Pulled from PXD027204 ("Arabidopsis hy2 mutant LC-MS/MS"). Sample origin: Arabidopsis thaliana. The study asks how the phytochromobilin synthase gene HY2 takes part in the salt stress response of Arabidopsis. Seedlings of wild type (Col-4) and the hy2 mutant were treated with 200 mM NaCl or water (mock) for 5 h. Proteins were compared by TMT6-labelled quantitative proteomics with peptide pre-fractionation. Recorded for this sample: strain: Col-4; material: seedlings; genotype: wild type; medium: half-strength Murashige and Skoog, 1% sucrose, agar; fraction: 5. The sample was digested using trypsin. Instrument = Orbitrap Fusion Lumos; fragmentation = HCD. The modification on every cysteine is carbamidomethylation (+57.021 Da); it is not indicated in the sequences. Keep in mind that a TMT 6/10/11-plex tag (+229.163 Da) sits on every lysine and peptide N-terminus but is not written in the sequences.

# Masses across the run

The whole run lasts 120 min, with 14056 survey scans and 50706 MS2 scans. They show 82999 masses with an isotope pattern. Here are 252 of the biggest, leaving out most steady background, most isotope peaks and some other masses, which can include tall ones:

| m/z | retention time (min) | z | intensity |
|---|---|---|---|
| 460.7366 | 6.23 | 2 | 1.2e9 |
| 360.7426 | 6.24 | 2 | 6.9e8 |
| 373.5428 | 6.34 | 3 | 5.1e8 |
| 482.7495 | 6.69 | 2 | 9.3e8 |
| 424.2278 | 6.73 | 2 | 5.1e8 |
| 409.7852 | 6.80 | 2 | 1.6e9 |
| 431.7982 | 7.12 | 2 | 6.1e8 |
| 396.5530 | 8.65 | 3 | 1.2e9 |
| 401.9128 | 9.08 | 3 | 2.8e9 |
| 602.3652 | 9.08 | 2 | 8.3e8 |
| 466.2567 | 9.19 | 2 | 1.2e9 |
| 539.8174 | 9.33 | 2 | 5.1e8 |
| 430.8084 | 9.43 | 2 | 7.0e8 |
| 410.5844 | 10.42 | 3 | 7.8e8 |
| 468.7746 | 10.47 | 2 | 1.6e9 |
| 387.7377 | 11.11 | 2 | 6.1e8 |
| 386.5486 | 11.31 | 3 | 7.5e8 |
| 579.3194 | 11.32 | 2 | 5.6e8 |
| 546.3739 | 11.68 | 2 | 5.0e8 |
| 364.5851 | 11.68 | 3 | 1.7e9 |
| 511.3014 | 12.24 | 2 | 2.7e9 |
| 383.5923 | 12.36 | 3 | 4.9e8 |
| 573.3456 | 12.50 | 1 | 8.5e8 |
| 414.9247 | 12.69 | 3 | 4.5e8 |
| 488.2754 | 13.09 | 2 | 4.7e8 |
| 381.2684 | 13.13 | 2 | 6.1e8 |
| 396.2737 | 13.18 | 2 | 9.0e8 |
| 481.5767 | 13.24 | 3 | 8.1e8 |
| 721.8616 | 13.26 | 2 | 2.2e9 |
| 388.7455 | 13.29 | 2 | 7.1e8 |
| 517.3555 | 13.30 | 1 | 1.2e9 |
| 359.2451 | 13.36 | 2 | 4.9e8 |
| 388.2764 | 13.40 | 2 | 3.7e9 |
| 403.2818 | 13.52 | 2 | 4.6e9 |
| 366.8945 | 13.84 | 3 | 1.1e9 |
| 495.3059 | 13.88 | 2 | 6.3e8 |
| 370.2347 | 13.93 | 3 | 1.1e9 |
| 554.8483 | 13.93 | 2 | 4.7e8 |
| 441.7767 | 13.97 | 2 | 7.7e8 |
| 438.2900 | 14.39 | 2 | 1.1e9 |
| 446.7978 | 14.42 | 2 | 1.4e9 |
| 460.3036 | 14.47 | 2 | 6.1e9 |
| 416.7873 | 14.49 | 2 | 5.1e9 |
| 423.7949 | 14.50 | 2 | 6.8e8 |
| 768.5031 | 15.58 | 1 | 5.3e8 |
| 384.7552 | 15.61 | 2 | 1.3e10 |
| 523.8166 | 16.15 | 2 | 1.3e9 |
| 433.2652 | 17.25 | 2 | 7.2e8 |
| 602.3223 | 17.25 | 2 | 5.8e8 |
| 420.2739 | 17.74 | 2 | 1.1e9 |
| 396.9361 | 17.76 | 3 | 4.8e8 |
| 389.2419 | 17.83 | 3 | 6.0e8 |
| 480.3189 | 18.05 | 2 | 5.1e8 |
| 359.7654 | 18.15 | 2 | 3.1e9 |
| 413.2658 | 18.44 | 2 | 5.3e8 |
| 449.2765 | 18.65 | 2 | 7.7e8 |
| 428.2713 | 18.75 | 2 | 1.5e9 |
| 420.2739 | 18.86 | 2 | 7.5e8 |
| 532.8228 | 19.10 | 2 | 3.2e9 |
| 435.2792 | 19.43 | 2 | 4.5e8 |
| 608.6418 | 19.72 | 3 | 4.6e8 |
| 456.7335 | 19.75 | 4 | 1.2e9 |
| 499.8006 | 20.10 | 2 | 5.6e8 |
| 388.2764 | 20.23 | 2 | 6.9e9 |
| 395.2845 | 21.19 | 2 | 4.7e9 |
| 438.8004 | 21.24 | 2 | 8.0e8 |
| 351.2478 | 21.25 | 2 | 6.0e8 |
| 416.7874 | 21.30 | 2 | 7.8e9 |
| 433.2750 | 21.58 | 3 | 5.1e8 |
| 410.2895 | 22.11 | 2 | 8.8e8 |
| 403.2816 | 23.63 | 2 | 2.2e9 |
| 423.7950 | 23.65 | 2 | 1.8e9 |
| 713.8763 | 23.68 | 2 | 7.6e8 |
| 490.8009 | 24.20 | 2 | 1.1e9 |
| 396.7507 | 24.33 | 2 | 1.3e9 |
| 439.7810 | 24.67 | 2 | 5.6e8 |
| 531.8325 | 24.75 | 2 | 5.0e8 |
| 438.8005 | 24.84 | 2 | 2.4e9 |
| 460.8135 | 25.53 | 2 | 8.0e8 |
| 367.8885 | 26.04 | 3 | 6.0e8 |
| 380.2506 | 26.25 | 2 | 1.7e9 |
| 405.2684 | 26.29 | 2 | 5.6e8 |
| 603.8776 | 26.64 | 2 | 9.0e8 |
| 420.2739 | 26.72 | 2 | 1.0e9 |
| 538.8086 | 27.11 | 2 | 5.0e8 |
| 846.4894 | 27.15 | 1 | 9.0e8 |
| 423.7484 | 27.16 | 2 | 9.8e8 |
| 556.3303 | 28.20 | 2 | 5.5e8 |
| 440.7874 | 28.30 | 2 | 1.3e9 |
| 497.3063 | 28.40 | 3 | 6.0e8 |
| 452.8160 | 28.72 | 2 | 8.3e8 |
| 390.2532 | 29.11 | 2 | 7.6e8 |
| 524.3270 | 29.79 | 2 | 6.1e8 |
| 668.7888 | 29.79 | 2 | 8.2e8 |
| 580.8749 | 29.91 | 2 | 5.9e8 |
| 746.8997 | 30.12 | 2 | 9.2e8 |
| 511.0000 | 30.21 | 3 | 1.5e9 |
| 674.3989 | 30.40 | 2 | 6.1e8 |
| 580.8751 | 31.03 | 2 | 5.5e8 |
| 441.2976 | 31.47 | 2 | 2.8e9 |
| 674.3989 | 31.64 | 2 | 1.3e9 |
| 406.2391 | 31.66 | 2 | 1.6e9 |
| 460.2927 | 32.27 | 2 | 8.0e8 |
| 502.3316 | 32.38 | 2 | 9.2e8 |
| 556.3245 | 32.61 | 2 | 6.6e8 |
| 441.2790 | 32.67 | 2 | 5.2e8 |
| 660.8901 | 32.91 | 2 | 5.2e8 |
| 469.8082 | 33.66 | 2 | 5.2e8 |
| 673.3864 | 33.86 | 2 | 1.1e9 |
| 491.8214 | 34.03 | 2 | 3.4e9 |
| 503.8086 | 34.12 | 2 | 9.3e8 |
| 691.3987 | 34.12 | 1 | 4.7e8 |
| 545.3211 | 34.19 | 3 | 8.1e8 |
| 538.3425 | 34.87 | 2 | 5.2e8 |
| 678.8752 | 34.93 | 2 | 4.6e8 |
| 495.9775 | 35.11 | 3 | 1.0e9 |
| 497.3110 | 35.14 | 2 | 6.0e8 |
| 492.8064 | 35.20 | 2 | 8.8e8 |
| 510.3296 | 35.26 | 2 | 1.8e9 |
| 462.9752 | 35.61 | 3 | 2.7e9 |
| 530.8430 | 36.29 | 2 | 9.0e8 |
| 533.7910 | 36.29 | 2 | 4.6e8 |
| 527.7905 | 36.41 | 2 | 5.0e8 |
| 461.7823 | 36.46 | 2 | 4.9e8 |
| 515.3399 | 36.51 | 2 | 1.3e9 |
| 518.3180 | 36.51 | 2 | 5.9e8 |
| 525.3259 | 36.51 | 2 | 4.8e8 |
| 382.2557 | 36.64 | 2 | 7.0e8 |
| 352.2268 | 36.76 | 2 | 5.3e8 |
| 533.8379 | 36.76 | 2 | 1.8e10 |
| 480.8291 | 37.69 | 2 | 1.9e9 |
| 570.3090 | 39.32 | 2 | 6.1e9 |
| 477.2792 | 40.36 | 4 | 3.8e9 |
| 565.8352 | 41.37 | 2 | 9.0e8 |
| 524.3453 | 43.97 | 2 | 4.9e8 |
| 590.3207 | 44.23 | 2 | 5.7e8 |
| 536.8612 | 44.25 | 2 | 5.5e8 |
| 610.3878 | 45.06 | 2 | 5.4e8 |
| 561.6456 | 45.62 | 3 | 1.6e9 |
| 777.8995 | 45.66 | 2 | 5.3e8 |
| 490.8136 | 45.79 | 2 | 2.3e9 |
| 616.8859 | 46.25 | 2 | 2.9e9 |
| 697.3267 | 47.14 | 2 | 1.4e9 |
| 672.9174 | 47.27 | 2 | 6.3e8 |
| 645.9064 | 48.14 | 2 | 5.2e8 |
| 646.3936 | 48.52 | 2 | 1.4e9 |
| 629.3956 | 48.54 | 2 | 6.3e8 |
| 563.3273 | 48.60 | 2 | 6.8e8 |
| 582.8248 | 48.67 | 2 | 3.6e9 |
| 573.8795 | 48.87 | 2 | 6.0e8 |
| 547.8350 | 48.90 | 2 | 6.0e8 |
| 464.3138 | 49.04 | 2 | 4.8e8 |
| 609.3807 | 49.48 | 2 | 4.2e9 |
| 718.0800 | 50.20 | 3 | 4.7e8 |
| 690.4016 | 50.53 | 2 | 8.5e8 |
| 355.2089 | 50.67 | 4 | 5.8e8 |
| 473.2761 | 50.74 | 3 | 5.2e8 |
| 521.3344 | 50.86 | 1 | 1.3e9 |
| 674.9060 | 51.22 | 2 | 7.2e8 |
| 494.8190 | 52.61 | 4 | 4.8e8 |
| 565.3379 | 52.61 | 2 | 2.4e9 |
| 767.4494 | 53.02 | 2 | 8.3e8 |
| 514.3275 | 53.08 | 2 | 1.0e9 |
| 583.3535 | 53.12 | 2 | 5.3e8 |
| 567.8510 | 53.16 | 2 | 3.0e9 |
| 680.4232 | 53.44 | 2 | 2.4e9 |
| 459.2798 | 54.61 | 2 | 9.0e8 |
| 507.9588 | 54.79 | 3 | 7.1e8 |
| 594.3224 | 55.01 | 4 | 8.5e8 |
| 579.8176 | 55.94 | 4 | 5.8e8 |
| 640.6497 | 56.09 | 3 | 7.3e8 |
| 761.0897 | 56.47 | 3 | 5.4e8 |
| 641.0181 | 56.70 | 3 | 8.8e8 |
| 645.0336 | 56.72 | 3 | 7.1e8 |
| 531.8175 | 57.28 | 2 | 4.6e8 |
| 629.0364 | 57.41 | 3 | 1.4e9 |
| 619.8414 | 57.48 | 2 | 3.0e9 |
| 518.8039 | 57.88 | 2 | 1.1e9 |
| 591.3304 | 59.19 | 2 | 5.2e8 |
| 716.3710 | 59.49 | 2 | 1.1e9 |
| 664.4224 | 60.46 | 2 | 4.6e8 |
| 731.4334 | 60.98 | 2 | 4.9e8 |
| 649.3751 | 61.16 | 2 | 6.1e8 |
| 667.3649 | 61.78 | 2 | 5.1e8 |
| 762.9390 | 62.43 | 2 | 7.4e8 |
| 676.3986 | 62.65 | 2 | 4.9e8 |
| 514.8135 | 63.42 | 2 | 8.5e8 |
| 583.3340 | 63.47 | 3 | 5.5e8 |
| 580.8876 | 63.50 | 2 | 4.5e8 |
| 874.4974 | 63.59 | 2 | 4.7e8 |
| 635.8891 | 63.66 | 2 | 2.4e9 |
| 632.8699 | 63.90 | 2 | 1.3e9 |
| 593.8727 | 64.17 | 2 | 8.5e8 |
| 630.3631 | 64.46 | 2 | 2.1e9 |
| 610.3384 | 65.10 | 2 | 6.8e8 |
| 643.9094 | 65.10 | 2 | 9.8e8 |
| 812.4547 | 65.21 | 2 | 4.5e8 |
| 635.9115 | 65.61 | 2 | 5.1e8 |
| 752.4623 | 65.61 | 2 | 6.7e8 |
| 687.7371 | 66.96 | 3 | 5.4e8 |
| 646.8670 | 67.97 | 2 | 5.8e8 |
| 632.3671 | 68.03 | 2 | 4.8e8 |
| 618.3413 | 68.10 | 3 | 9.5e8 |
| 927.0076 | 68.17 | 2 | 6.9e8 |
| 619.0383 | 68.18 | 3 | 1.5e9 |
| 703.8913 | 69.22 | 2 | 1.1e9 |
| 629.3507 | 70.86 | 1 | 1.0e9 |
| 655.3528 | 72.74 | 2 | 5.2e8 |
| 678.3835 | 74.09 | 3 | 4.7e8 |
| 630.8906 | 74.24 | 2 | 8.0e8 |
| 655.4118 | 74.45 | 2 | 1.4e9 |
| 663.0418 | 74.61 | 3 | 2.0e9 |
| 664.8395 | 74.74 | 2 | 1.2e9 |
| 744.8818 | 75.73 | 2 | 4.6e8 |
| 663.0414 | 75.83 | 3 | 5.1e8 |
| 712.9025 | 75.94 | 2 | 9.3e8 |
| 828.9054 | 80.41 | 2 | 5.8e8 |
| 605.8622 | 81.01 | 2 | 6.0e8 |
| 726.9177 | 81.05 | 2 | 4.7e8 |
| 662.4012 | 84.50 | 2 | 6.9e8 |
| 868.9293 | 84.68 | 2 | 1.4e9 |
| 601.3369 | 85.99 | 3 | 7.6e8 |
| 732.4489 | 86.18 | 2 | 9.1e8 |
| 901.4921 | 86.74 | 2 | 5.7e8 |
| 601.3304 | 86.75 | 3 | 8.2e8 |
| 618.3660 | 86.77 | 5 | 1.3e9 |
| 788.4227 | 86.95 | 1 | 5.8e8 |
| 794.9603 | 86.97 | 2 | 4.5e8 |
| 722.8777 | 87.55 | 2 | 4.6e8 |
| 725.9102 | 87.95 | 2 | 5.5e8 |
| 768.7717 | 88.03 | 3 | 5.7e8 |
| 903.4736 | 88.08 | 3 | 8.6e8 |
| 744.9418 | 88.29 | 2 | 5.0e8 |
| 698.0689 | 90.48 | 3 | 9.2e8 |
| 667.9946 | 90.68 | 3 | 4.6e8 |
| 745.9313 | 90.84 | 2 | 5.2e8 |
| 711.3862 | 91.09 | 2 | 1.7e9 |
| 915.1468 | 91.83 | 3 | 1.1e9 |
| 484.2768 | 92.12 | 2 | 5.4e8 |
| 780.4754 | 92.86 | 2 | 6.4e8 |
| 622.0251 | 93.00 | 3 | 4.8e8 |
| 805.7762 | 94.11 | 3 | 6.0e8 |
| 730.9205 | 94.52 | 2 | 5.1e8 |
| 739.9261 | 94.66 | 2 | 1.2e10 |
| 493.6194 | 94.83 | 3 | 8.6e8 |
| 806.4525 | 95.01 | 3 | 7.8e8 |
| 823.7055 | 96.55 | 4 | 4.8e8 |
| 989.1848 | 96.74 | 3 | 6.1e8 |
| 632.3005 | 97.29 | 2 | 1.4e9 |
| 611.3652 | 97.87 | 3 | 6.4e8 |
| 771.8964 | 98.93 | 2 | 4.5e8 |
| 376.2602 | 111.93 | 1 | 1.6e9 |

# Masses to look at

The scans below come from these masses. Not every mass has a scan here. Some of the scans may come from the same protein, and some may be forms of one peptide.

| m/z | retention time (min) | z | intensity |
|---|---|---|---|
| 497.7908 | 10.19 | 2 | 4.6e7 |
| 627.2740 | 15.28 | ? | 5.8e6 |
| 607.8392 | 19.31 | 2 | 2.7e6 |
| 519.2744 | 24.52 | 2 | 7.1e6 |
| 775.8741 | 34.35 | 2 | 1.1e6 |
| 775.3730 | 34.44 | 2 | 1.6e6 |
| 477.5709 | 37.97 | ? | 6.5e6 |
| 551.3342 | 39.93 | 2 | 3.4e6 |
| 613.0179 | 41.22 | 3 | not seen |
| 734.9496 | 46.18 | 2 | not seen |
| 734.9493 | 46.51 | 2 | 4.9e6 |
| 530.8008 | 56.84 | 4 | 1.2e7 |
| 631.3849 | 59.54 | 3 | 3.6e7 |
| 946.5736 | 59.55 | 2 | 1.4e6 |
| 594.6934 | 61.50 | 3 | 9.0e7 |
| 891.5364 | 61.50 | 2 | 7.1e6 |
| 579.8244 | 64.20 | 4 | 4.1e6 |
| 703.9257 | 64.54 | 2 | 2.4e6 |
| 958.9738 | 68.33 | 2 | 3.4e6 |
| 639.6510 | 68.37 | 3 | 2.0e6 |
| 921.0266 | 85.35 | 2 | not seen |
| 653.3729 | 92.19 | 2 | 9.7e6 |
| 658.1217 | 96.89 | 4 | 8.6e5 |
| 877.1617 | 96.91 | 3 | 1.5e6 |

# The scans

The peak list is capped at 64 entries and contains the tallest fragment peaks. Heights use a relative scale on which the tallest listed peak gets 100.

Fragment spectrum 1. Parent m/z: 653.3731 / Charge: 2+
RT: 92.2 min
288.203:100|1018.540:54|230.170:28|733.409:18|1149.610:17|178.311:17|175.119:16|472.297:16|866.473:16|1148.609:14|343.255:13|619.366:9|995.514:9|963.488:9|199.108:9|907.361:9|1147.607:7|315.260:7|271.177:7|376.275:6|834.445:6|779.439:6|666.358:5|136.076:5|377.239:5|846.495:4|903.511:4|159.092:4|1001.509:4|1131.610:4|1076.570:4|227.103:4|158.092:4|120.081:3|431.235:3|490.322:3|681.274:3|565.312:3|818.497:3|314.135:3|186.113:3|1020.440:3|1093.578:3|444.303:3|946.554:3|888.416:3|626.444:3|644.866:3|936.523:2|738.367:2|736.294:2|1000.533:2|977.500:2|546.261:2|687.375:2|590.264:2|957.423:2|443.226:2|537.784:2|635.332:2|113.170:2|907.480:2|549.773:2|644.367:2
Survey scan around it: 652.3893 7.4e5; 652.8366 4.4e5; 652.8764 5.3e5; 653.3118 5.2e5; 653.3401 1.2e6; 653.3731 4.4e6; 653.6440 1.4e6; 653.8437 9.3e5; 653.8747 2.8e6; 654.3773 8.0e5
First choice: LEFNLGDLR
Est. probability: 99%
Source protein: Bifunctional UDP-glucose 4-epimerase and UDP-xylose 4-epimerase 3 (UGE3, Q8LDN8)
Peak labels:
| m/z | ion |
|---|---|
| 175.12 | y_1 |
| 288.20 | y_2 |
| 687.38 | y_6 |
| 834.45 | y_7 |
| 963.49 | y_8 |
| 343.26 | b_1 |
| 472.30 | b_2 |
| 619.37 | b_3 |
| 733.41 | b_4 |
| 846.50 | b_5 |
| 903.51 | b_6 |
| 1018.54 | b_7 |
| 158.09 | y_1-NH3 |
| 271.18 | y_2-NH3 |
| 443.23 | y_4-NH3 |
| 1000.53 | b_7-H2O |
| 1001.51 | b_7-NH3 |
| 315.26 | a_1 |
| 444.30 | a_2 |
| 818.50 | a_5 |
| 644.37 | parent-H2O^2 |
| 120.08 | immonium F |
| 230.17 | cleaved tag |
| 644.87 | parent-H2O^2 iso1 |

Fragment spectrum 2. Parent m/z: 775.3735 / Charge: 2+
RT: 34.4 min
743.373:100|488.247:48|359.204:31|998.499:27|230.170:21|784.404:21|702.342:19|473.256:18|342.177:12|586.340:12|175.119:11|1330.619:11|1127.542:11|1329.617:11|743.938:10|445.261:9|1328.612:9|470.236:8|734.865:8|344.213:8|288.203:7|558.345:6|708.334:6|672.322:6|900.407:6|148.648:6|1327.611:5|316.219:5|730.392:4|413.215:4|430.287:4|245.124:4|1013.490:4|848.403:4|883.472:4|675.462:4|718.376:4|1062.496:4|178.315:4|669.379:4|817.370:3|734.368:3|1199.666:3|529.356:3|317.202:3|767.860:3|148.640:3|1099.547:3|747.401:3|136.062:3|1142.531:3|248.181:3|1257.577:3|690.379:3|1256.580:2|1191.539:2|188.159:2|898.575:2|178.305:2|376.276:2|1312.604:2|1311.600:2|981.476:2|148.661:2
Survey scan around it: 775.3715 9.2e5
First choice: NELM[Oxidation]DVDEPSR
Est. probability: 99%
Source protein: Glucosidase 2 subunit beta (PSL4, Q9FM96)
Peak labels:
| m/z | ion |
|---|---|
| 175.12 | y_1 |
| 359.20 | y_3 |
| 488.25 | y_4 |
| 702.34 | y_6 |
| 817.37 | y_7 |
| 344.21 | b_1 |
| 473.26 | b_2 |
| 586.34 | b_3 |
| 848.40 | b_5 |
| 1062.50 | b_7 |
| 1191.54 | b_8 |
| 245.12 | y_2-NH3 |
| 342.18 | y_3-NH3 |
| 470.24 | y_4-H2O |
| 900.41 | y_8-CH4SO |
| 1013.49 | y_9-CH4SO |
| 1142.53 | y_10-CH4SO |
| 669.38 | b_4-CH4SO |
| 784.40 | b_5-CH4SO |
| 883.47 | b_6-CH4SO |
| 998.50 | b_7-CH4SO |
| 1127.54 | b_8-CH4SO |
| 316.22 | a_1 |
| 445.26 | a_2 |
| 558.35 | a_3 |
| 743.37 | parent-CH4SO^2 |
| 230.17 | cleaved tag |

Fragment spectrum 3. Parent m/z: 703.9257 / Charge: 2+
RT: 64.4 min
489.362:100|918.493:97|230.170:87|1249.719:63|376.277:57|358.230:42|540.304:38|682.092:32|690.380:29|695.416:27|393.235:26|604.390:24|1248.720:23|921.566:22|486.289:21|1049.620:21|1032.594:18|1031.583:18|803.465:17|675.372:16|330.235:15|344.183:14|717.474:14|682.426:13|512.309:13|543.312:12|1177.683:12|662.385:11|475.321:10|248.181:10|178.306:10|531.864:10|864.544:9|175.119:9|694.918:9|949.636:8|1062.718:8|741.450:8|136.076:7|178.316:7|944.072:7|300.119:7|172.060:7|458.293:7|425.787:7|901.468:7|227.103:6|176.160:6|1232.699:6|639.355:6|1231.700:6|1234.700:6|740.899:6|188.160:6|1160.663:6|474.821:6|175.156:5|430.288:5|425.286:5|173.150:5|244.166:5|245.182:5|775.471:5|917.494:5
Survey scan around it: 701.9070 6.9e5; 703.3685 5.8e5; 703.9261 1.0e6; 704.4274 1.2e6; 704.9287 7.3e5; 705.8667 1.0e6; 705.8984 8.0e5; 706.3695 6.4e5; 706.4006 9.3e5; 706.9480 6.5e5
First choice: QQGFIDIK
Est. probability: 99%
Source protein: Alpha/beta-Hydrolases superfamily protein (At1g29840, F4I353)
Peak labels:
| m/z | ion |
|---|---|
| 376.28 | y_1 |
| 489.36 | y_2 |
| 604.39 | y_3 |
| 717.47 | y_4 |
| 864.54 | y_5 |
| 921.57 | y_6 |
| 1049.62 | y_7 |
| 358.23 | b_1 |
| 486.29 | b_2 |
| 543.31 | b_3 |
| 690.38 | b_4 |
| 803.47 | b_5 |
| 918.49 | b_6 |
| 1031.58 | b_7 |
| 1032.59 | y_7-NH3 |
| 901.47 | b_6-NH3 |
| 330.24 | a_1 |
| 458.29 | a_2 |
| 662.39 | a_4 |
| 775.47 | a_5 |
| 694.92 | parent-H2O^2 |
| 695.42 | parent-NH3^2 |
| 230.17 | cleaved tag |

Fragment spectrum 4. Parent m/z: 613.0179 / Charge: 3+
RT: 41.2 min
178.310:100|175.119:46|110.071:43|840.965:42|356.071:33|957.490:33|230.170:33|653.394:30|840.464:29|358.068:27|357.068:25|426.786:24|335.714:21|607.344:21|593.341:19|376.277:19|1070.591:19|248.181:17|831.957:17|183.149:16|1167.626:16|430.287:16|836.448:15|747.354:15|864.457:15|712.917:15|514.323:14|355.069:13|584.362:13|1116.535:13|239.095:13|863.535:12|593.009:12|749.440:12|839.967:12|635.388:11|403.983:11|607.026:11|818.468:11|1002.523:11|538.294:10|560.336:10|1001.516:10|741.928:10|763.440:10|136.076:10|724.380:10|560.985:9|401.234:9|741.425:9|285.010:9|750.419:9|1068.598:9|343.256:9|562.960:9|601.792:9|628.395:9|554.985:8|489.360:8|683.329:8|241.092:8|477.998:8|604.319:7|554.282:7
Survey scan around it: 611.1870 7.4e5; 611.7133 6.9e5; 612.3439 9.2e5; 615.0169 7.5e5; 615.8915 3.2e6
First choice: GGGIRPIPIYGGGTHR
Est. probability: 45%
Next best: GGGLRPIPIYGGGTHR (confidence 45%)
I/L variants: identical fragment masses.
Source protein: Glycine-rich protein (C24_LOCUS11590, A0A5S9XA79)
Peak labels for the first candidate:
| m/z | ion |
|---|---|
| 175.12 | y_1 |
| 747.35 | y_7 |
| 957.49 | y_9 |
| 1167.63 | y_11 |
| 401.23 | b_3 |
| 514.32 | b_4 |
| 335.71 | b_5^2 |
| 712.92 | b_13^2 |
| 763.44 | b_14^2 |
| 653.39 | b_5-NH3 |
| 863.54 | b_7-NH3 |
| 607.34 | parent-NH3^3 |
| 110.07 | immonium H |
| 136.08 | immonium Y |
| 230.17 | cleaved tag |

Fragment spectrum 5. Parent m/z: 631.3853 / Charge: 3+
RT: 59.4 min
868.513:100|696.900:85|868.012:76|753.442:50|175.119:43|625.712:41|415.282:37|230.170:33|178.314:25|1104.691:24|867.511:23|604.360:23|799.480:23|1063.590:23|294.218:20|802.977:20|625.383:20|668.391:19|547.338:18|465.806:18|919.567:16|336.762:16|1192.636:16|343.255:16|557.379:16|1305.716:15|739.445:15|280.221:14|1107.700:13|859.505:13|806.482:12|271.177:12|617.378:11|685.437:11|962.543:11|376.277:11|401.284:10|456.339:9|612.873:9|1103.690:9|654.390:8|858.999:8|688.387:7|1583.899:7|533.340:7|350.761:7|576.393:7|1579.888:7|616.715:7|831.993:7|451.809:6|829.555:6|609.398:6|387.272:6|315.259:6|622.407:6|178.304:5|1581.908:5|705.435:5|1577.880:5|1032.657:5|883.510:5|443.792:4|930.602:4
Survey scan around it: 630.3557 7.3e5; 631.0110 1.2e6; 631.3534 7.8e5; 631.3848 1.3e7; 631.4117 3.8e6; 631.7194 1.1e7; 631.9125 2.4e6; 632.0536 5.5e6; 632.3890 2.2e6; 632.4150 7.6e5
First choice: KIETYNQGLVIR
Est. probability: 99%
Source protein: Glucosidase 2 subunit beta (PSL4, Q9FM96)
Peak labels:
| m/z | ion |
|---|---|
| 175.12 | y_1 |
| 387.27 | y_3 |
| 557.38 | y_5 |
| 685.44 | y_6 |
| 799.48 | y_7 |
| 962.54 | y_8 |
| 1063.59 | y_9 |
| 1192.64 | y_10 |
| 1305.72 | y_11 |
| 294.22 | b_1^2 |
| 350.76 | b_2^2 |
| 829.56 | b_3 |
| 415.28 | b_3^2 |
| 930.60 | b_4 |
| 465.81 | b_4^2 |
| 547.34 | b_5^2 |
| 604.36 | b_6^2 |
| 668.39 | b_7^2 |
| 696.90 | b_8^2 |
| 753.44 | b_9^2 |
| 802.98 | b_10^2 |
| 271.18 | y_2-NH3 |
| 688.39 | b_8-NH3^2 |
| 625.38 | parent-H2O^3 |
| 625.71 | parent-NH3^3 |
| 230.17 | cleaved tag |
Probable second peptide in the scan: LLTETVK (2+), giving y_1 376.28, b_2 456.34, y_3 576.39, y_4 705.44, y_5 806.48, y_6 919.57

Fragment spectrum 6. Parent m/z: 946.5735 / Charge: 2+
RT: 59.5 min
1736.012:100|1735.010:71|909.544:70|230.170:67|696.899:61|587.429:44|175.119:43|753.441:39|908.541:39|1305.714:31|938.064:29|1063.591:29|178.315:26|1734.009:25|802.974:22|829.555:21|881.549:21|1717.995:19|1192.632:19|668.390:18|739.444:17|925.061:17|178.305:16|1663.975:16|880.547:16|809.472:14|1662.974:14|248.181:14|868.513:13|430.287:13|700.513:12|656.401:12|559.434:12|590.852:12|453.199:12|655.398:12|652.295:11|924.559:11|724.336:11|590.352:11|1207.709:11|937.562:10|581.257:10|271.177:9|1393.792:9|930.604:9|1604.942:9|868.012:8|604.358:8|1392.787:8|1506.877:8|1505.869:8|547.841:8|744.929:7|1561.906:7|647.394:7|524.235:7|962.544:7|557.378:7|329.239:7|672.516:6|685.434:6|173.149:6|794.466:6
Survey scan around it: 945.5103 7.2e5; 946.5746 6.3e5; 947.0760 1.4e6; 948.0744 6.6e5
The same neutral mass as scan 5, in a different charge state and at about the same time. The peaks in common include scan 5's b_10^2, y_1, y_5, y_6, y_8, y_9, y_10 and y_11.
First choice: KIETYNQGLVIR
Est. probability: 99%
Source protein: Glucosidase 2 subunit beta (PSL4, Q9FM96)
Peak labels:
| m/z | ion |
|---|---|
| 175.12 | y_1 |
| 557.38 | y_5 |
| 685.43 | y_6 |
| 962.54 | y_8 |
| 1063.59 | y_9 |
| 1192.63 | y_10 |
| 1305.71 | y_11 |
| 587.43 | b_1 |
| 700.51 | b_2 |
| 829.56 | b_3 |
| 930.60 | b_4 |
| 1207.71 | b_6 |
| 604.36 | b_6^2 |
| 668.39 | b_7^2 |
| 1392.79 | b_8 |
| 696.90 | b_8^2 |
| 1505.87 | b_9 |
| 753.44 | b_9^2 |
| 1604.94 | b_10 |
| 802.97 | b_10^2 |
| 271.18 | y_2-NH3 |
| 744.93 | b_9-NH3^2 |
| 794.47 | b_10-NH3^2 |
| 559.43 | a_1 |
| 672.52 | a_2 |
| 937.56 | parent-H2O^2 |
| 938.06 | parent-NH3^2 |
| 230.17 | cleaved tag |
| 1393.79 | b_8 iso1 |
| 1506.88 | b_9 iso1 |

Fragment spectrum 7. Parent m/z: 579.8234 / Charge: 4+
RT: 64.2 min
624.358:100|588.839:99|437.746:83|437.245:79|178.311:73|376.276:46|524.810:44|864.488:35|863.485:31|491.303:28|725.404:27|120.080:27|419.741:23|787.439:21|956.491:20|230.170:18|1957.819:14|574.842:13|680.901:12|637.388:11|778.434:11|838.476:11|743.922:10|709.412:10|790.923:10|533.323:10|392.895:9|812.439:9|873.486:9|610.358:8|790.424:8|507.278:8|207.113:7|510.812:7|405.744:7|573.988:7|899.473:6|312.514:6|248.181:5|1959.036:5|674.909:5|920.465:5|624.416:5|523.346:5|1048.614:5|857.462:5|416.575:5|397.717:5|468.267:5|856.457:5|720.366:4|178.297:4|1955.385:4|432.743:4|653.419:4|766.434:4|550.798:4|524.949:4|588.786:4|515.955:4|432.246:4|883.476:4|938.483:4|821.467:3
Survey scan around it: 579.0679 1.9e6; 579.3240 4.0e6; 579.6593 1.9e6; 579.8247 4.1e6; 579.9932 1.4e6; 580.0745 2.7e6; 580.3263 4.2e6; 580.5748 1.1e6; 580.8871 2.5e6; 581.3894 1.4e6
First choice: RHESVPLQAIGSSFSDK
Est. probability: 99%
Source protein: Plastidial pyruvate kinase 1, chloroplastic (PKP1, Q9LIK0)
Peak labels:
| m/z | ion |
|---|---|
| 376.28 | y_1 |
| 491.30 | y_2 |
| 725.40 | y_4 |
| 812.44 | y_5 |
| 899.47 | y_6 |
| 956.49 | y_7 |
| 838.48 | b_5 |
| 419.74 | b_5^2 |
| 468.27 | b_6^2 |
| 312.51 | b_6^3 |
| 1048.61 | b_7 |
| 524.81 | b_7^2 |
| 588.84 | b_8^2 |
| 392.90 | b_8^3 |
| 624.36 | b_9^2 |
| 416.58 | b_9^3 |
| 680.90 | b_10^2 |
| 709.41 | b_11^2 |
| 397.72 | y_5-H2O^2 |
| 938.48 | y_7-H2O |
| 743.92 | b_12-H2O^2 |
| 787.44 | b_13-H2O^2 |
| 120.08 | immonium F |
| 230.17 | cleaved tag |
Probable second peptide in the scan: RVCLDPENFK (3+), giving y_2 523.35, y_3 637.39, y_4 766.43, y_5 863.49, b_5 873.49

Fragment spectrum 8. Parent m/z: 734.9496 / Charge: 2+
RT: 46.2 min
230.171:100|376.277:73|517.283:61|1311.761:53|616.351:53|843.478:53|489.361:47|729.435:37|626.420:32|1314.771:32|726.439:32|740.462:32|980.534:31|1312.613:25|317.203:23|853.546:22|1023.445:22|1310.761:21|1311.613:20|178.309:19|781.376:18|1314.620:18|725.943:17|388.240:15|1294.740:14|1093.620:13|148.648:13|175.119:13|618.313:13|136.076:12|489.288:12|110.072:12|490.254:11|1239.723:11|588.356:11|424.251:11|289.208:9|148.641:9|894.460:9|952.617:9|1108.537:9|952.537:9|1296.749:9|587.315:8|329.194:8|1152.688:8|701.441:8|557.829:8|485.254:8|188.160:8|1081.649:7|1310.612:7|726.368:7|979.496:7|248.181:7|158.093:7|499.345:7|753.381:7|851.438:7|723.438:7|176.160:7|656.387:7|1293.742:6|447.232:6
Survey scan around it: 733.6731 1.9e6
First choice: SAEVINHLK
Est. probability: 99%
Source protein: Plastidial pyruvate kinase 1, chloroplastic (PKP1, Q9LIK0)
Peak labels:
| m/z | ion |
|---|---|
| 376.28 | y_1 |
| 489.36 | y_2 |
| 626.42 | y_3 |
| 740.46 | y_4 |
| 853.55 | y_5 |
| 952.62 | y_6 |
| 1081.65 | y_7 |
| 1152.69 | y_8 |
| 317.20 | b_1 |
| 388.24 | b_2 |
| 517.28 | b_3 |
| 616.35 | b_4 |
| 729.44 | b_5 |
| 843.48 | b_6 |
| 980.53 | b_7 |
| 1093.62 | b_8 |
| 723.44 | y_4-NH3 |
| 289.21 | a_1 |
| 489.29 | a_3 |
| 588.36 | a_4 |
| 701.44 | a_5 |
| 952.54 | a_7 |
| 725.94 | parent-H2O^2 |
| 726.44 | parent-NH3^2 |
| 110.07 | immonium H |
| 230.17 | cleaved tag |

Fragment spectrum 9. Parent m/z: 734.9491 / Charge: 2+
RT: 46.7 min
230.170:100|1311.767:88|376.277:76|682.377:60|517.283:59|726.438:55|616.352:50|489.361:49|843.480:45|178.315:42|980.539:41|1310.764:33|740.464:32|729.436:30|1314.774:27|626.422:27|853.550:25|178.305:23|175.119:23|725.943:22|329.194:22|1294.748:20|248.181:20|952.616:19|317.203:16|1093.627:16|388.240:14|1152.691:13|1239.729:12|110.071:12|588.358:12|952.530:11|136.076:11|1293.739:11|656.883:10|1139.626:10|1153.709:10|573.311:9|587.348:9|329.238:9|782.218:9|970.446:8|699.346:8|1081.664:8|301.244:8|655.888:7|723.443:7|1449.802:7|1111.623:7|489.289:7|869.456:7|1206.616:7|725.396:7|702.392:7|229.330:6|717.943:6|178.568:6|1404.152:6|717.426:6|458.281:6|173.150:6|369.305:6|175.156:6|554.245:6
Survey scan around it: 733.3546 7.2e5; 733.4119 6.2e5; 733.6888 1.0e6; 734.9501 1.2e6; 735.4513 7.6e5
The same precursor as scan 8. Shared peaks include that scan's y_1, y_2, y_3, y_4, y_5, y_6, y_7 and y_8.
First choice: SAEVINHLK
Est. probability: 99%
Source protein: Plastidial pyruvate kinase 1, chloroplastic (PKP1, Q9LIK0)
Peak labels:
| m/z | ion |
|---|---|
| 376.28 | y_1 |
| 489.36 | y_2 |
| 626.42 | y_3 |
| 740.46 | y_4 |
| 853.55 | y_5 |
| 952.62 | y_6 |
| 1081.66 | y_7 |
| 1152.69 | y_8 |
| 317.20 | b_1 |
| 388.24 | b_2 |
| 517.28 | b_3 |
| 616.35 | b_4 |
| 729.44 | b_5 |
| 843.48 | b_6 |
| 980.54 | b_7 |
| 1093.63 | b_8 |
| 723.44 | y_4-NH3 |
| 489.29 | a_3 |
| 588.36 | a_4 |
| 725.94 | parent-H2O^2 |
| 726.44 | parent-NH3^2 |
| 110.07 | immonium H |
| 230.17 | cleaved tag |

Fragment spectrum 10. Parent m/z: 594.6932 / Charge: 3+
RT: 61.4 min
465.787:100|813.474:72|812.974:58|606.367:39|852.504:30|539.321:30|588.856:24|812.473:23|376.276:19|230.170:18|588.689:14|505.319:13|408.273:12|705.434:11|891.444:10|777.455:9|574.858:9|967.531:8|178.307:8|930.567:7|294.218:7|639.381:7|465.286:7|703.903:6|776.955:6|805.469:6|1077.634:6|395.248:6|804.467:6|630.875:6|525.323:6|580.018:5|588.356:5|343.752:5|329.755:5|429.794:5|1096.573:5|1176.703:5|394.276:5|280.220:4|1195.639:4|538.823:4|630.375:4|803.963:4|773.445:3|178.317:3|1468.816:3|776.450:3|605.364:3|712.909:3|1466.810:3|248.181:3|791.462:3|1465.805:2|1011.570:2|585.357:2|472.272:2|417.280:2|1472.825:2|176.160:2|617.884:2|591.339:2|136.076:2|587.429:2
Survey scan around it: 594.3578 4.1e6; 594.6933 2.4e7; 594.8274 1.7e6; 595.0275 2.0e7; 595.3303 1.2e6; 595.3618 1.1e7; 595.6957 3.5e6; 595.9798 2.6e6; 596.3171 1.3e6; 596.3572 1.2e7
First choice: KVEDFVTEK
Est. probability: 99%
Source protein: Glucosidase 2 subunit beta (PSL4, Q9FM96)
Peak labels:
| m/z | ion |
|---|---|
| 376.28 | y_1 |
| 505.32 | y_2 |
| 606.37 | y_3 |
| 705.43 | y_4 |
| 852.50 | y_5 |
| 967.53 | y_6 |
| 1096.57 | y_7 |
| 1195.64 | y_8 |
| 587.43 | b_1 |
| 294.22 | b_1^2 |
| 343.75 | b_2^2 |
| 408.27 | b_3^2 |
| 930.57 | b_4 |
| 465.79 | b_4^2 |
| 1077.63 | b_5 |
| 539.32 | b_5^2 |
| 1176.70 | b_6 |
| 588.86 | b_6^2 |
| 639.38 | b_7^2 |
| 703.90 | b_8^2 |
| 588.36 | y_3-H2O |
| 630.38 | b_7-H2O^2 |
| 588.69 | parent-H2O^3 |
| 230.17 | cleaved tag |
| 630.88 | b_7-H2O^2 iso1 |

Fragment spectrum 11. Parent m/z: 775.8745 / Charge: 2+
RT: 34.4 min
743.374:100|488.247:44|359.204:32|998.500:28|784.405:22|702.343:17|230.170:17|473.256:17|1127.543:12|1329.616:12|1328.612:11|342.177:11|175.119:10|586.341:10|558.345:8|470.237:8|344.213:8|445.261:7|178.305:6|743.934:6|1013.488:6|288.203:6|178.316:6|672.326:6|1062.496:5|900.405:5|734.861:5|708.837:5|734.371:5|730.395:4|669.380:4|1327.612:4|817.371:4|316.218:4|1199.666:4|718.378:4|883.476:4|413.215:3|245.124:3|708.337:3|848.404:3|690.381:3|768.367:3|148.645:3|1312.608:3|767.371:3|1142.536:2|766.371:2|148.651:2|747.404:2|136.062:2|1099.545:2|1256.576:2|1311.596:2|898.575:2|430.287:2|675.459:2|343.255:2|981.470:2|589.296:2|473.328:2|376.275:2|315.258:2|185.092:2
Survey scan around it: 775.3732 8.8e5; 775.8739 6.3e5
First choice: NELM[Oxidation]DVDEPSR at M+1
Est. probability: 99%
Source protein: Glucosidase 2 subunit beta (PSL4, Q9FM96)
Peak labels:
| m/z | ion |
|---|---|
| 175.12 | y_1 |
| 359.20 | y_3 |
| 488.25 | y_4 |
| 702.34 | y_6 |
| 817.37 | y_7 |
| 344.21 | b_1 |
| 473.26 | b_2 |
| 586.34 | b_3 |
| 848.40 | b_5 |
| 1062.50 | b_7 |
| 245.12 | y_2-NH3 |
| 342.18 | y_3-NH3 |
| 470.24 | y_4-H2O |
| 900.41 | y_8-CH4SO |
| 1013.49 | y_9-CH4SO |
| 1142.54 | y_10-CH4SO |
| 669.38 | b_4-CH4SO |
| 784.41 | b_5-CH4SO |
| 883.48 | b_6-CH4SO |
| 998.50 | b_7-CH4SO |
| 1127.54 | b_8-CH4SO |
| 316.22 | a_1 |
| 445.26 | a_2 |
| 558.35 | a_3 |
| 743.37 | parent-CH4SO^2 |
| 766.37 | parent-H2O^2 |
| 230.17 | cleaved tag |

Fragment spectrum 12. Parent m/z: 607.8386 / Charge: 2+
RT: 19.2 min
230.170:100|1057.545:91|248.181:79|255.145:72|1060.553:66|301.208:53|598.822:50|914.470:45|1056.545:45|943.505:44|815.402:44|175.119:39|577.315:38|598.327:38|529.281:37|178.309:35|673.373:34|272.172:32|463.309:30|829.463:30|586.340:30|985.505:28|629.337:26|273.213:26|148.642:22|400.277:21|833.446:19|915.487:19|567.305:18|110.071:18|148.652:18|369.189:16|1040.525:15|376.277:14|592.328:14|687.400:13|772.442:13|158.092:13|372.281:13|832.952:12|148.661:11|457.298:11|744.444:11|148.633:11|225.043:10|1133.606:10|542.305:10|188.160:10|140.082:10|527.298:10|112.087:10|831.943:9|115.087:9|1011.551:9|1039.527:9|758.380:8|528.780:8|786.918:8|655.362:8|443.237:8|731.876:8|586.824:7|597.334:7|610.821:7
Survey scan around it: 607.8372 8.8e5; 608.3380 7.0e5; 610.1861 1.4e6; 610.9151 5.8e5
First choice: AVGESVGNPR
Est. probability: 99%
Source protein: Bifunctional UDP-glucose 4-epimerase and UDP-xylose 4-epimerase 3 (UGE3, Q8LDN8)
Peak labels:
| m/z | ion |
|---|---|
| 175.12 | y_1 |
| 272.17 | y_2 |
| 443.24 | y_4 |
| 542.31 | y_5 |
| 629.34 | y_6 |
| 758.38 | y_7 |
| 815.40 | y_8 |
| 914.47 | y_9 |
| 301.21 | b_1 |
| 400.28 | b_2 |
| 457.30 | b_3 |
| 586.34 | b_4 |
| 673.37 | b_5 |
| 772.44 | b_6 |
| 829.46 | b_7 |
| 943.51 | b_8 |
| 158.09 | y_1-NH3 |
| 255.15 | y_2-NH3 |
| 369.19 | y_3-NH3 |
| 655.36 | b_5-H2O |
| 273.21 | a_1 |
| 372.28 | a_2 |
| 744.44 | a_6 |
| 112.09 | immonium R-NH3 |
| 230.17 | cleaved tag |

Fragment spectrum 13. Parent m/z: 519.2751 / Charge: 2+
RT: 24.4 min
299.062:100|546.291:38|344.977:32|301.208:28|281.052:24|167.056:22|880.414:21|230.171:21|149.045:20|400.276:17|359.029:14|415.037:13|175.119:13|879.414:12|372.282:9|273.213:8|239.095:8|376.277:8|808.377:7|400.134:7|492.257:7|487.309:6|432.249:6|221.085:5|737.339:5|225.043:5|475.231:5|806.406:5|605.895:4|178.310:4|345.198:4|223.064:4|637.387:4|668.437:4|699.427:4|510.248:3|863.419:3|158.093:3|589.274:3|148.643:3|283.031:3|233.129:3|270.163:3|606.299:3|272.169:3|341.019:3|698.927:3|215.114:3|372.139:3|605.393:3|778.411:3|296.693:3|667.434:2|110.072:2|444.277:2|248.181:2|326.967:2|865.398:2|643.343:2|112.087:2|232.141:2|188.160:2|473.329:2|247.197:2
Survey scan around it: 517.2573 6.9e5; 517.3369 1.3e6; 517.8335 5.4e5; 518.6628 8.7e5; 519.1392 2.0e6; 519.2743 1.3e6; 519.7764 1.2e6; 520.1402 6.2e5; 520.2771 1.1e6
First choice: AMNPYGR
Est. probability: 99%
Source protein: Bifunctional UDP-glucose 4-epimerase and UDP-xylose 4-epimerase 3 (UGE3, Q8LDN8) (or a close relative)
Peak labels:
| m/z | ion |
|---|---|
| 175.12 | y_1 |
| 232.14 | y_2 |
| 492.26 | y_4 |
| 606.30 | y_5 |
| 737.34 | y_6 |
| 301.21 | b_1 |
| 432.25 | b_2 |
| 546.29 | b_3 |
| 643.34 | b_4 |
| 806.41 | b_5 |
| 158.09 | y_1-NH3 |
| 215.11 | y_2-NH3 |
| 475.23 | y_4-NH3 |
| 589.27 | y_5-NH3 |
| 273.21 | a_1 |
| 778.41 | a_5 |
| 112.09 | immonium R-NH3 |
| 230.17 | cleaved tag |

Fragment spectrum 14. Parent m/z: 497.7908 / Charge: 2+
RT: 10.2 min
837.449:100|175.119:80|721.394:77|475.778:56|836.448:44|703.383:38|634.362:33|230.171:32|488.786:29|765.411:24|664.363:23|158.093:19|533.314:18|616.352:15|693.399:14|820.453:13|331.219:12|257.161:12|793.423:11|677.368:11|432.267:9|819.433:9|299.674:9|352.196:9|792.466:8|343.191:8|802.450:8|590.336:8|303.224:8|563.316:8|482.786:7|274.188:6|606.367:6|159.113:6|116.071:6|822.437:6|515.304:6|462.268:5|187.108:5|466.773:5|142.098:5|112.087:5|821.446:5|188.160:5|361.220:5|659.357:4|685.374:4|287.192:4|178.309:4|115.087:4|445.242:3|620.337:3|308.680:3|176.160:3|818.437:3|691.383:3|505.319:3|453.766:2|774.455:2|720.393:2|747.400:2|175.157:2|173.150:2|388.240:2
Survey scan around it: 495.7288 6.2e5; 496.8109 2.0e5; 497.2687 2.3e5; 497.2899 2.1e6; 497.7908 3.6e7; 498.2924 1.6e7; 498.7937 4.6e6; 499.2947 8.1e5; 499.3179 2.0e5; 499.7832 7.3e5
First choice: TTTTSVR
Est. probability: 99%
Source protein: Plastidial pyruvate kinase 1, chloroplastic (PKP1, Q9LIK0)
Peak labels:
| m/z | ion |
|---|---|
| 175.12 | y_1 |
| 274.19 | y_2 |
| 361.22 | y_3 |
| 462.27 | y_4 |
| 563.32 | y_5 |
| 664.36 | y_6 |
| 331.22 | b_1 |
| 432.27 | b_2 |
| 533.31 | b_3 |
| 634.36 | b_4 |
| 721.39 | b_5 |
| 158.09 | y_1-NH3 |
| 257.16 | y_2-NH3 |
| 445.24 | y_4-NH3 |
| 515.30 | b_3-H2O |
| 616.35 | b_4-H2O |
| 703.38 | b_5-H2O |
| 802.45 | b_6-H2O |
| 303.22 | a_1 |
| 505.32 | a_3 |
| 606.37 | a_4 |
| 693.40 | a_5 |
| 488.79 | parent-H2O^2 |
| 159.11 | internal-SV-CO |
| 187.11 | internal-SV |
| 112.09 | immonium R-NH3 |
| 230.17 | cleaved tag |

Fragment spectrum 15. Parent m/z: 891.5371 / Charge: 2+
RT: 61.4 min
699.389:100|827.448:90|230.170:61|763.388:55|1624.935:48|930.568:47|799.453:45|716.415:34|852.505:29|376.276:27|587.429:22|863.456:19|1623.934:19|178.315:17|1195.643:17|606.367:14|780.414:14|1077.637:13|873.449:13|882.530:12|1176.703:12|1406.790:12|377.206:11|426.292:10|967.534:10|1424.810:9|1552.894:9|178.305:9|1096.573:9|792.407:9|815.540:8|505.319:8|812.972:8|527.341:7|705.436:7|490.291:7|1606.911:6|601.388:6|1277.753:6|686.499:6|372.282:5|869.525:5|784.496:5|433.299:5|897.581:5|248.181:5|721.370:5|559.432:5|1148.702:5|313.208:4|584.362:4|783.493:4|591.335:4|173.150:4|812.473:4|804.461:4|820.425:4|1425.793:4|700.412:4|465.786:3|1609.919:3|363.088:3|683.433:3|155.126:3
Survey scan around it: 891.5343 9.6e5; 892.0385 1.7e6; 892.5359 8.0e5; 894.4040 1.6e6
The same neutral mass as scan 10, at another charge and at about the same time. Recurring here: that scan's y_1, y_2, y_3, y_4, y_5, y_6, y_7 and y_8.
First choice: KVEDFVTEK
Est. probability: 99%
Source protein: Glucosidase 2 subunit beta (PSL4, Q9FM96)
Peak labels:
| m/z | ion |
|---|---|
| 376.28 | y_1 |
| 505.32 | y_2 |
| 606.37 | y_3 |
| 705.44 | y_4 |
| 852.51 | y_5 |
| 967.53 | y_6 |
| 1096.57 | y_7 |
| 1195.64 | y_8 |
| 587.43 | b_1 |
| 686.50 | b_2 |
| 815.54 | b_3 |
| 930.57 | b_4 |
| 465.79 | b_4^2 |
| 1077.64 | b_5 |
| 1176.70 | b_6 |
| 1277.75 | b_7 |
| 1406.79 | b_8 |
| 559.43 | a_1 |
| 882.53 | parent-H2O^2 |
| 230.17 | cleaved tag |

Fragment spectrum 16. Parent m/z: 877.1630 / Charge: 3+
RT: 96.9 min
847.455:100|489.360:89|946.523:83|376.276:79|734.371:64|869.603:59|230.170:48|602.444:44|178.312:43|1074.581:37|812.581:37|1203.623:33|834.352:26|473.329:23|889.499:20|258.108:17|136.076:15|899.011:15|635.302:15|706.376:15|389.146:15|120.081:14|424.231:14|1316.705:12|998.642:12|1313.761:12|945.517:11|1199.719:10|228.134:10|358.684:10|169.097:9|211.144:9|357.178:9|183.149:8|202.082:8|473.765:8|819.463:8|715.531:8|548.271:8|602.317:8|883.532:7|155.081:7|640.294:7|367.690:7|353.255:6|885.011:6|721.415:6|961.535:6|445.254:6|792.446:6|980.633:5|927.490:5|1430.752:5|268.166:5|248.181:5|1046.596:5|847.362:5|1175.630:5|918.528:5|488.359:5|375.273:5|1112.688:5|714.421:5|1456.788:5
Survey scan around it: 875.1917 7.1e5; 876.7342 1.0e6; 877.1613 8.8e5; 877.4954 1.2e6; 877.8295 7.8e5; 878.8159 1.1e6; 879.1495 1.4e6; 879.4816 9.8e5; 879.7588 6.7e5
First choice: TGCSVLVQELNSNEGPLILK
Est. probability: 99%
Source protein: hypothetical protein (AT9943_LOCUS11738, A0A7G2EPM8)
Peak labels:
| m/z | ion |
|---|---|
| 376.28 | y_1 |
| 489.36 | y_2 |
| 602.44 | y_3 |
| 715.53 | y_4 |
| 812.58 | y_5 |
| 869.60 | y_6 |
| 998.64 | y_7 |
| 1112.69 | y_8 |
| 1199.72 | y_9 |
| 1313.76 | y_10 |
| 548.27 | b_3 |
| 635.30 | b_4 |
| 734.37 | b_5 |
| 847.46 | b_6 |
| 946.52 | b_7 |
| 1074.58 | b_8 |
| 1203.62 | b_9 |
| 1316.71 | b_10 |
| 1430.75 | b_11 |
| 980.63 | y_7-H2O |
| 706.38 | a_5 |
| 819.46 | a_6 |
| 918.53 | a_7 |
| 1175.63 | a_9 |
| 155.08 | internal-GP |
| 183.15 | internal-PL-CO |
| 202.08 | internal-NS |
| 211.14 | internal-PL |
| 228.13 | internal-VQ |
| 258.11 | internal-QE |
| 268.17 | internal-GPL |
| 357.18 | internal-VQE |
| 230.17 | cleaved tag |

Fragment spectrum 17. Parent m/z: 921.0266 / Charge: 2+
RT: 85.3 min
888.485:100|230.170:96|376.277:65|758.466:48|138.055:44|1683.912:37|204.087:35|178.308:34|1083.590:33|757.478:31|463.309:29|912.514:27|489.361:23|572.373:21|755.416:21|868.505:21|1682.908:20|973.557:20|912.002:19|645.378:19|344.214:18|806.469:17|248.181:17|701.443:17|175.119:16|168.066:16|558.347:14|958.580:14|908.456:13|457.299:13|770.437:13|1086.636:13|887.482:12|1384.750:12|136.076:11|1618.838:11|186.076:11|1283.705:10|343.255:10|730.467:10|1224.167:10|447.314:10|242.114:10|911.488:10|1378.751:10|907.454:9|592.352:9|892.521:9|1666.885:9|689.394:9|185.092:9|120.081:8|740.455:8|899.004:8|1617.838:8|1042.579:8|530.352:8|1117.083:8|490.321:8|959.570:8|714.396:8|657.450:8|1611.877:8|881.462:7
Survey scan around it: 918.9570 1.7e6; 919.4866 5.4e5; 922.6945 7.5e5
First choice: NLTSISQIYESK
Est. probability: 99%
Source protein: hypothetical protein (AT9943_LOCUS11738, A0A7G2EPM8)
Peak labels:
| m/z | ion |
|---|---|
| 376.28 | y_1 |
| 463.31 | y_2 |
| 592.35 | y_3 |
| 755.42 | y_4 |
| 868.51 | y_5 |
| 1083.59 | y_7 |
| 1283.71 | y_9 |
| 1384.75 | y_10 |
| 344.21 | b_1 |
| 457.30 | b_2 |
| 558.35 | b_3 |
| 645.38 | b_4 |
| 758.47 | b_5 |
| 973.56 | b_7 |
| 1086.64 | b_8 |
| 1378.75 | b_10 |
| 740.46 | b_5-H2O |
| 530.35 | a_3 |
| 730.47 | a_5 |
| 912.51 | parent-NH3^2 |
| 136.08 | immonium Y |
| 230.17 | cleaved tag |

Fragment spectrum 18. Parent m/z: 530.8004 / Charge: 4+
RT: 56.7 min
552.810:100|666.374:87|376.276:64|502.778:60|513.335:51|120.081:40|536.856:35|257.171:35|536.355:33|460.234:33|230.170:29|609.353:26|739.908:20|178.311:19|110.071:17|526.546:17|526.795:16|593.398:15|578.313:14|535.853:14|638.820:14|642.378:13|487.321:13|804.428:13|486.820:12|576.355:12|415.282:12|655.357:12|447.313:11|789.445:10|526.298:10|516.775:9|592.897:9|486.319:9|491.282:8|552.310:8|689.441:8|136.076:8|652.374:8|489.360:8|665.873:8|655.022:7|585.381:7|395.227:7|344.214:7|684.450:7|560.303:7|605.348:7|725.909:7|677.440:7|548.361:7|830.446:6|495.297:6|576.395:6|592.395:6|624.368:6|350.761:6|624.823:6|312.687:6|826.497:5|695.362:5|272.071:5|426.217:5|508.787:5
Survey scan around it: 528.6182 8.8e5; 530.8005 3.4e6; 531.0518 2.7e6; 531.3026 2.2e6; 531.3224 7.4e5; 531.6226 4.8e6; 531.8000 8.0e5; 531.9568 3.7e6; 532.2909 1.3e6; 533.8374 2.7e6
First choice: KIECDINFEHK
Est. probability: 99%
Source protein: Late embryogenesis abundant protein LEA-2 subgroup domain-containing protein (C24_LOCUS3711, A0A5S9WPI9)
Peak labels:
| m/z | ion |
|---|---|
| 376.28 | y_1 |
| 513.34 | y_2 |
| 257.17 | y_2^2 |
| 642.38 | y_3 |
| 789.45 | y_4 |
| 395.23 | y_4^2 |
| 508.79 | y_6^2 |
| 350.76 | b_2^2 |
| 415.28 | b_3^2 |
| 495.30 | b_4^2 |
| 552.81 | b_5^2 |
| 609.35 | b_6^2 |
| 666.37 | b_7^2 |
| 739.91 | b_8^2 |
| 804.43 | b_9^2 |
| 624.37 | y_3-H2O |
| 312.69 | y_3-H2O^2 |
| 526.30 | parent-H2O^4 |
| 526.55 | parent-NH3^4 |
| 110.07 | immonium H |
| 120.08 | immonium F |
| 230.17 | cleaved tag |
| 526.80 | parent-NH3^4 iso1 |

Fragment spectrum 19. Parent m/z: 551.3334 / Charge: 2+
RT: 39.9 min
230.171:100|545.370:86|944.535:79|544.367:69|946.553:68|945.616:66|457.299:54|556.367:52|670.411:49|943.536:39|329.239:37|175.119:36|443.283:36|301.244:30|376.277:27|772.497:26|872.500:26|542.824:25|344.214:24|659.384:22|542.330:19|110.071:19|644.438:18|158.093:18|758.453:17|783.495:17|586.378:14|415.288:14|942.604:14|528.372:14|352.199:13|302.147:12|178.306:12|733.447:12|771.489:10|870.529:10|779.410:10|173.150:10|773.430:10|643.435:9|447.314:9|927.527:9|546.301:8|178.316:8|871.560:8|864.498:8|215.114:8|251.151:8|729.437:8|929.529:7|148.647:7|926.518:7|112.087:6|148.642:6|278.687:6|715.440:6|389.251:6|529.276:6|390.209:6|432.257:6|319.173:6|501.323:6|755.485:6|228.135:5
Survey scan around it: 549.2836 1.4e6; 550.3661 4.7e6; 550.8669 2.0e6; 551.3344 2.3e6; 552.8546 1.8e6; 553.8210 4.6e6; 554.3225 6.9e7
First choice: NVINLSGR
Est. probability: 99%
Source protein: Alpha/beta-Hydrolases superfamily protein (At1g29840, F4I353)
Peak labels:
| m/z | ion |
|---|---|
| 175.12 | y_1 |
| 319.17 | y_3 |
| 432.26 | y_4 |
| 546.30 | y_5 |
| 659.38 | y_6 |
| 758.45 | y_7 |
| 344.21 | b_1 |
| 443.28 | b_2 |
| 556.37 | b_3 |
| 670.41 | b_4 |
| 783.50 | b_5 |
| 870.53 | b_6 |
| 158.09 | y_1-NH3 |
| 215.11 | y_2-NH3 |
| 302.15 | y_3-NH3 |
| 529.28 | y_5-NH3 |
| 415.29 | a_2 |
| 528.37 | a_3 |
| 542.33 | parent-H2O^2 |
| 542.82 | parent-NH3^2 |
| 112.09 | immonium R-NH3 |
| 230.17 | cleaved tag |

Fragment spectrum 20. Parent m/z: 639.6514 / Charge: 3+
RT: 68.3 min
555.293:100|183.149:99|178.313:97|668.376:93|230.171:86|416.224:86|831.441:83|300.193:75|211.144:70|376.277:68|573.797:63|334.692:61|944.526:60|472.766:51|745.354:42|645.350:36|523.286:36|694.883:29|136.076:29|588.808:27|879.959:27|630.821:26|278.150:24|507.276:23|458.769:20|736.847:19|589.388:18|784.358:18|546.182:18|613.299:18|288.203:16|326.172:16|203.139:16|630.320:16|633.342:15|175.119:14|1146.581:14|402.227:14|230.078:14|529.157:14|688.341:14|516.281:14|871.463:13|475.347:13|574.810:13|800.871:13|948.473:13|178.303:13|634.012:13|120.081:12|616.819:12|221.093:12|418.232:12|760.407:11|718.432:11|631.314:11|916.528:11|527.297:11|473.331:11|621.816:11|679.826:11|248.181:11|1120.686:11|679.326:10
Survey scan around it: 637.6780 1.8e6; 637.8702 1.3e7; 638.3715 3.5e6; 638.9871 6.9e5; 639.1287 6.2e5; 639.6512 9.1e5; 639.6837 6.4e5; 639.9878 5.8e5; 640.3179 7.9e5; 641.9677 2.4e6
First choice: MGHIYISDNNDQPLA
Est. probability: 99%
Source protein: Monofunctional riboflavin biosynthesis protein RIBA 3, chloroplastic (RIBA3, Q9FN89)
Peak labels:
| m/z | ion |
|---|---|
| 203.14 | y_2 |
| 300.19 | y_3 |
| 418.23 | b_2 |
| 555.29 | b_3 |
| 278.15 | b_3^2 |
| 668.38 | b_4 |
| 334.69 | b_4^2 |
| 831.44 | b_5 |
| 416.22 | b_5^2 |
| 944.53 | b_6 |
| 472.77 | b_6^2 |
| 516.28 | b_7^2 |
| 1146.58 | b_8 |
| 573.80 | b_8^2 |
| 630.82 | b_9^2 |
| 745.35 | b_11^2 |
| 507.28 | b_7-H2O^2 |
| 621.82 | b_9-H2O^2 |
| 679.33 | b_10-NH3^2 |
| 736.85 | b_11-NH3^2 |
| 800.87 | b_12-NH3^2 |
| 527.30 | a_3 |
| 916.53 | a_6 |
| 183.15 | internal-PL-CO |
| 211.14 | internal-PL |
| 230.08 | internal-DN |
| 136.08 | immonium Y |
| 230.17 | cleaved tag |
| 679.83 | b_10-NH3^2 iso1 |

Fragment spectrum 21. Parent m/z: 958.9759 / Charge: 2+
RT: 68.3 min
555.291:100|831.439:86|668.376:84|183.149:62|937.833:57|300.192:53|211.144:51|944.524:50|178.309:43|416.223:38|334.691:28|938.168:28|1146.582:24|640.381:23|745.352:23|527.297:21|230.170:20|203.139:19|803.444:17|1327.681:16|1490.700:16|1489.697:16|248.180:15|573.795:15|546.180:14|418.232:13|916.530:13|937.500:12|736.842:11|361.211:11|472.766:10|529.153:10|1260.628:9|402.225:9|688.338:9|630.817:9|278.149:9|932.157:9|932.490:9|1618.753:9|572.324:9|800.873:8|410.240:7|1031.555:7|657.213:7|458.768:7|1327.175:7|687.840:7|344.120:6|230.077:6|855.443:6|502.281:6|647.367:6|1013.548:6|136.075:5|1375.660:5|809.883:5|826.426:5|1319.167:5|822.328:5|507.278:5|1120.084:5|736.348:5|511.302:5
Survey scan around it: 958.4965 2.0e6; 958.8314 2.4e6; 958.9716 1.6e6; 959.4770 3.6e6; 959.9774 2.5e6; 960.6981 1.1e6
Same neutral mass as scan 20, at another charge and at about the same time. Shared peaks include that scan's b_5, b_6, b_8, b_8^2, b_9^2, b_11^2, y_2 and y_3.
First choice: MGHIYISDNNDQPLA
Est. probability: 99%
Source protein: Monofunctional riboflavin biosynthesis protein RIBA 3, chloroplastic (RIBA3, Q9FN89)
Peak labels:
| m/z | ion |
|---|---|
| 203.14 | y_2 |
| 300.19 | y_3 |
| 361.21 | b_1 |
| 418.23 | b_2 |
| 555.29 | b_3 |
| 668.38 | b_4 |
| 831.44 | b_5 |
| 944.52 | b_6 |
| 1031.56 | b_7 |
| 1146.58 | b_8 |
| 573.80 | b_8^2 |
| 1260.63 | b_9 |
| 630.82 | b_9^2 |
| 687.84 | b_10^2 |
| 1489.70 | b_11 |
| 745.35 | b_11^2 |
| 410.24 | y_4-H2O |
| 1013.55 | b_7-H2O |
| 507.28 | b_7-H2O^2 |
| 736.35 | b_11-H2O^2 |
| 736.84 | b_11-NH3^2 |
| 800.87 | b_12-NH3^2 |
| 527.30 | a_3 |
| 640.38 | a_4 |
| 803.44 | a_5 |
| 916.53 | a_6 |
| 183.15 | internal-PL-CO |
| 211.14 | internal-PL |
| 230.08 | internal-DN |
| 344.12 | internal-DNN |
| 136.08 | immonium Y |
| 230.17 | cleaved tag |
| 688.34 | b_10^2 iso1 |
| 1490.70 | b_11 iso1 |

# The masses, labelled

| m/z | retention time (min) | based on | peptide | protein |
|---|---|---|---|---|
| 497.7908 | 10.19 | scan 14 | TTTTSVR | PKP1 |
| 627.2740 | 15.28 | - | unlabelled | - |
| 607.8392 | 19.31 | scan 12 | AVGESVGNPR | UGE3 |
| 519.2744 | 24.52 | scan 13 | AMNPYGR | UGE3 (or a close relative) |
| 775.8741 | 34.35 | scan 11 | NELM[Oxidation]DVDEPSR at M+1 | PSL4 |
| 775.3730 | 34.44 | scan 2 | NELM[Oxidation]DVDEPSR | PSL4 |
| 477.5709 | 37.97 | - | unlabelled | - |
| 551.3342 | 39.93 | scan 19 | NVINLSGR | Alpha/beta-Hydrolases superfamily protein (F4I353) |
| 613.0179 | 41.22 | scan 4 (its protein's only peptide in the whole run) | GGGIRPIPIYGGGTHR (I or L uncertain) | Glycine-rich protein (A0A5S9XA79) (rests on one peptide) |
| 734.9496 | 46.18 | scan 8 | SAEVINHLK | PKP1 |
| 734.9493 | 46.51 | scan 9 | SAEVINHLK | PKP1 |
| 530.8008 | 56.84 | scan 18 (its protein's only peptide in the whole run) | KIECDINFEHK | Late embryogenesis abundant protein LEA-2 subgroup domain-containing protein (A0A5S9WPI9) (rests on one peptide) |
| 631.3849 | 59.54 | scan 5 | KIETYNQGLVIR | PSL4 |
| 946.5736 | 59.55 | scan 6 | KIETYNQGLVIR | PSL4 |
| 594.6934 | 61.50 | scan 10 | KVEDFVTEK | PSL4 |
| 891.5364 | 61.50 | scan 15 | KVEDFVTEK | PSL4 |
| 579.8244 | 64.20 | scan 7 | RHESVPLQAIGSSFSDK | PKP1 |
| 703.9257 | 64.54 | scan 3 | QQGFIDIK | Alpha/beta-Hydrolases superfamily protein (F4I353) |
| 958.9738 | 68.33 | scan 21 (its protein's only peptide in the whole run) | MGHIYISDNNDQPLA | RIBA3 (rests on one peptide) |
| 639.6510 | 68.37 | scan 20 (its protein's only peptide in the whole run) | MGHIYISDNNDQPLA | RIBA3 (rests on one peptide) |
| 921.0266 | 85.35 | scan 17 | NLTSISQIYESK | hypothetical protein (A0A7G2EPM8) |
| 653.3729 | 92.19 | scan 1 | LEFNLGDLR | UGE3 |
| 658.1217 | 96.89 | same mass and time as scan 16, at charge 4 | TGCSVLVQELNSNEGPLILK | hypothetical protein (A0A7G2EPM8) |
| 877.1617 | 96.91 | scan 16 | TGCSVLVQELNSNEGPLILK | hypothetical protein (A0A7G2EPM8) |

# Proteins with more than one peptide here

- Scans 1, 12 and 13: 3 peptides of Bifunctional UDP-glucose 4-epimerase and UDP-xylose 4-epimerase 3 (UGE3, Q8LDN8). These scans cover residues 62-70, 95-104 and 154-160 of its 351 residues. 1 of the peptides could also come from a close relative.
- Scans 2, 5, 6, 10, 11 and 15: 3 peptides of Glucosidase 2 subunit beta (PSL4, Q9FM96). These scans cover residues 147-158, 337-345 and 597-607 of its 647 residues.
- Scans 3 and 19: 2 peptides of Alpha/beta-Hydrolases superfamily protein (At1g29840, F4I353). These scans cover residues 182-189 and 210-217 of its 312 residues.
- Scans 7, 8, 9 and 14: 3 peptides of Plastidial pyruvate kinase 1, chloroplastic (PKP1, Q9LIK0). These scans cover residues 319-327, 468-484 and 531-537 of its 596 residues.
- Scans 16 and 17: 2 peptides of hypothetical protein (AT9943_LOCUS11738, A0A7G2EPM8). These scans cover residues 261-280 and 637-648 of its 761 residues.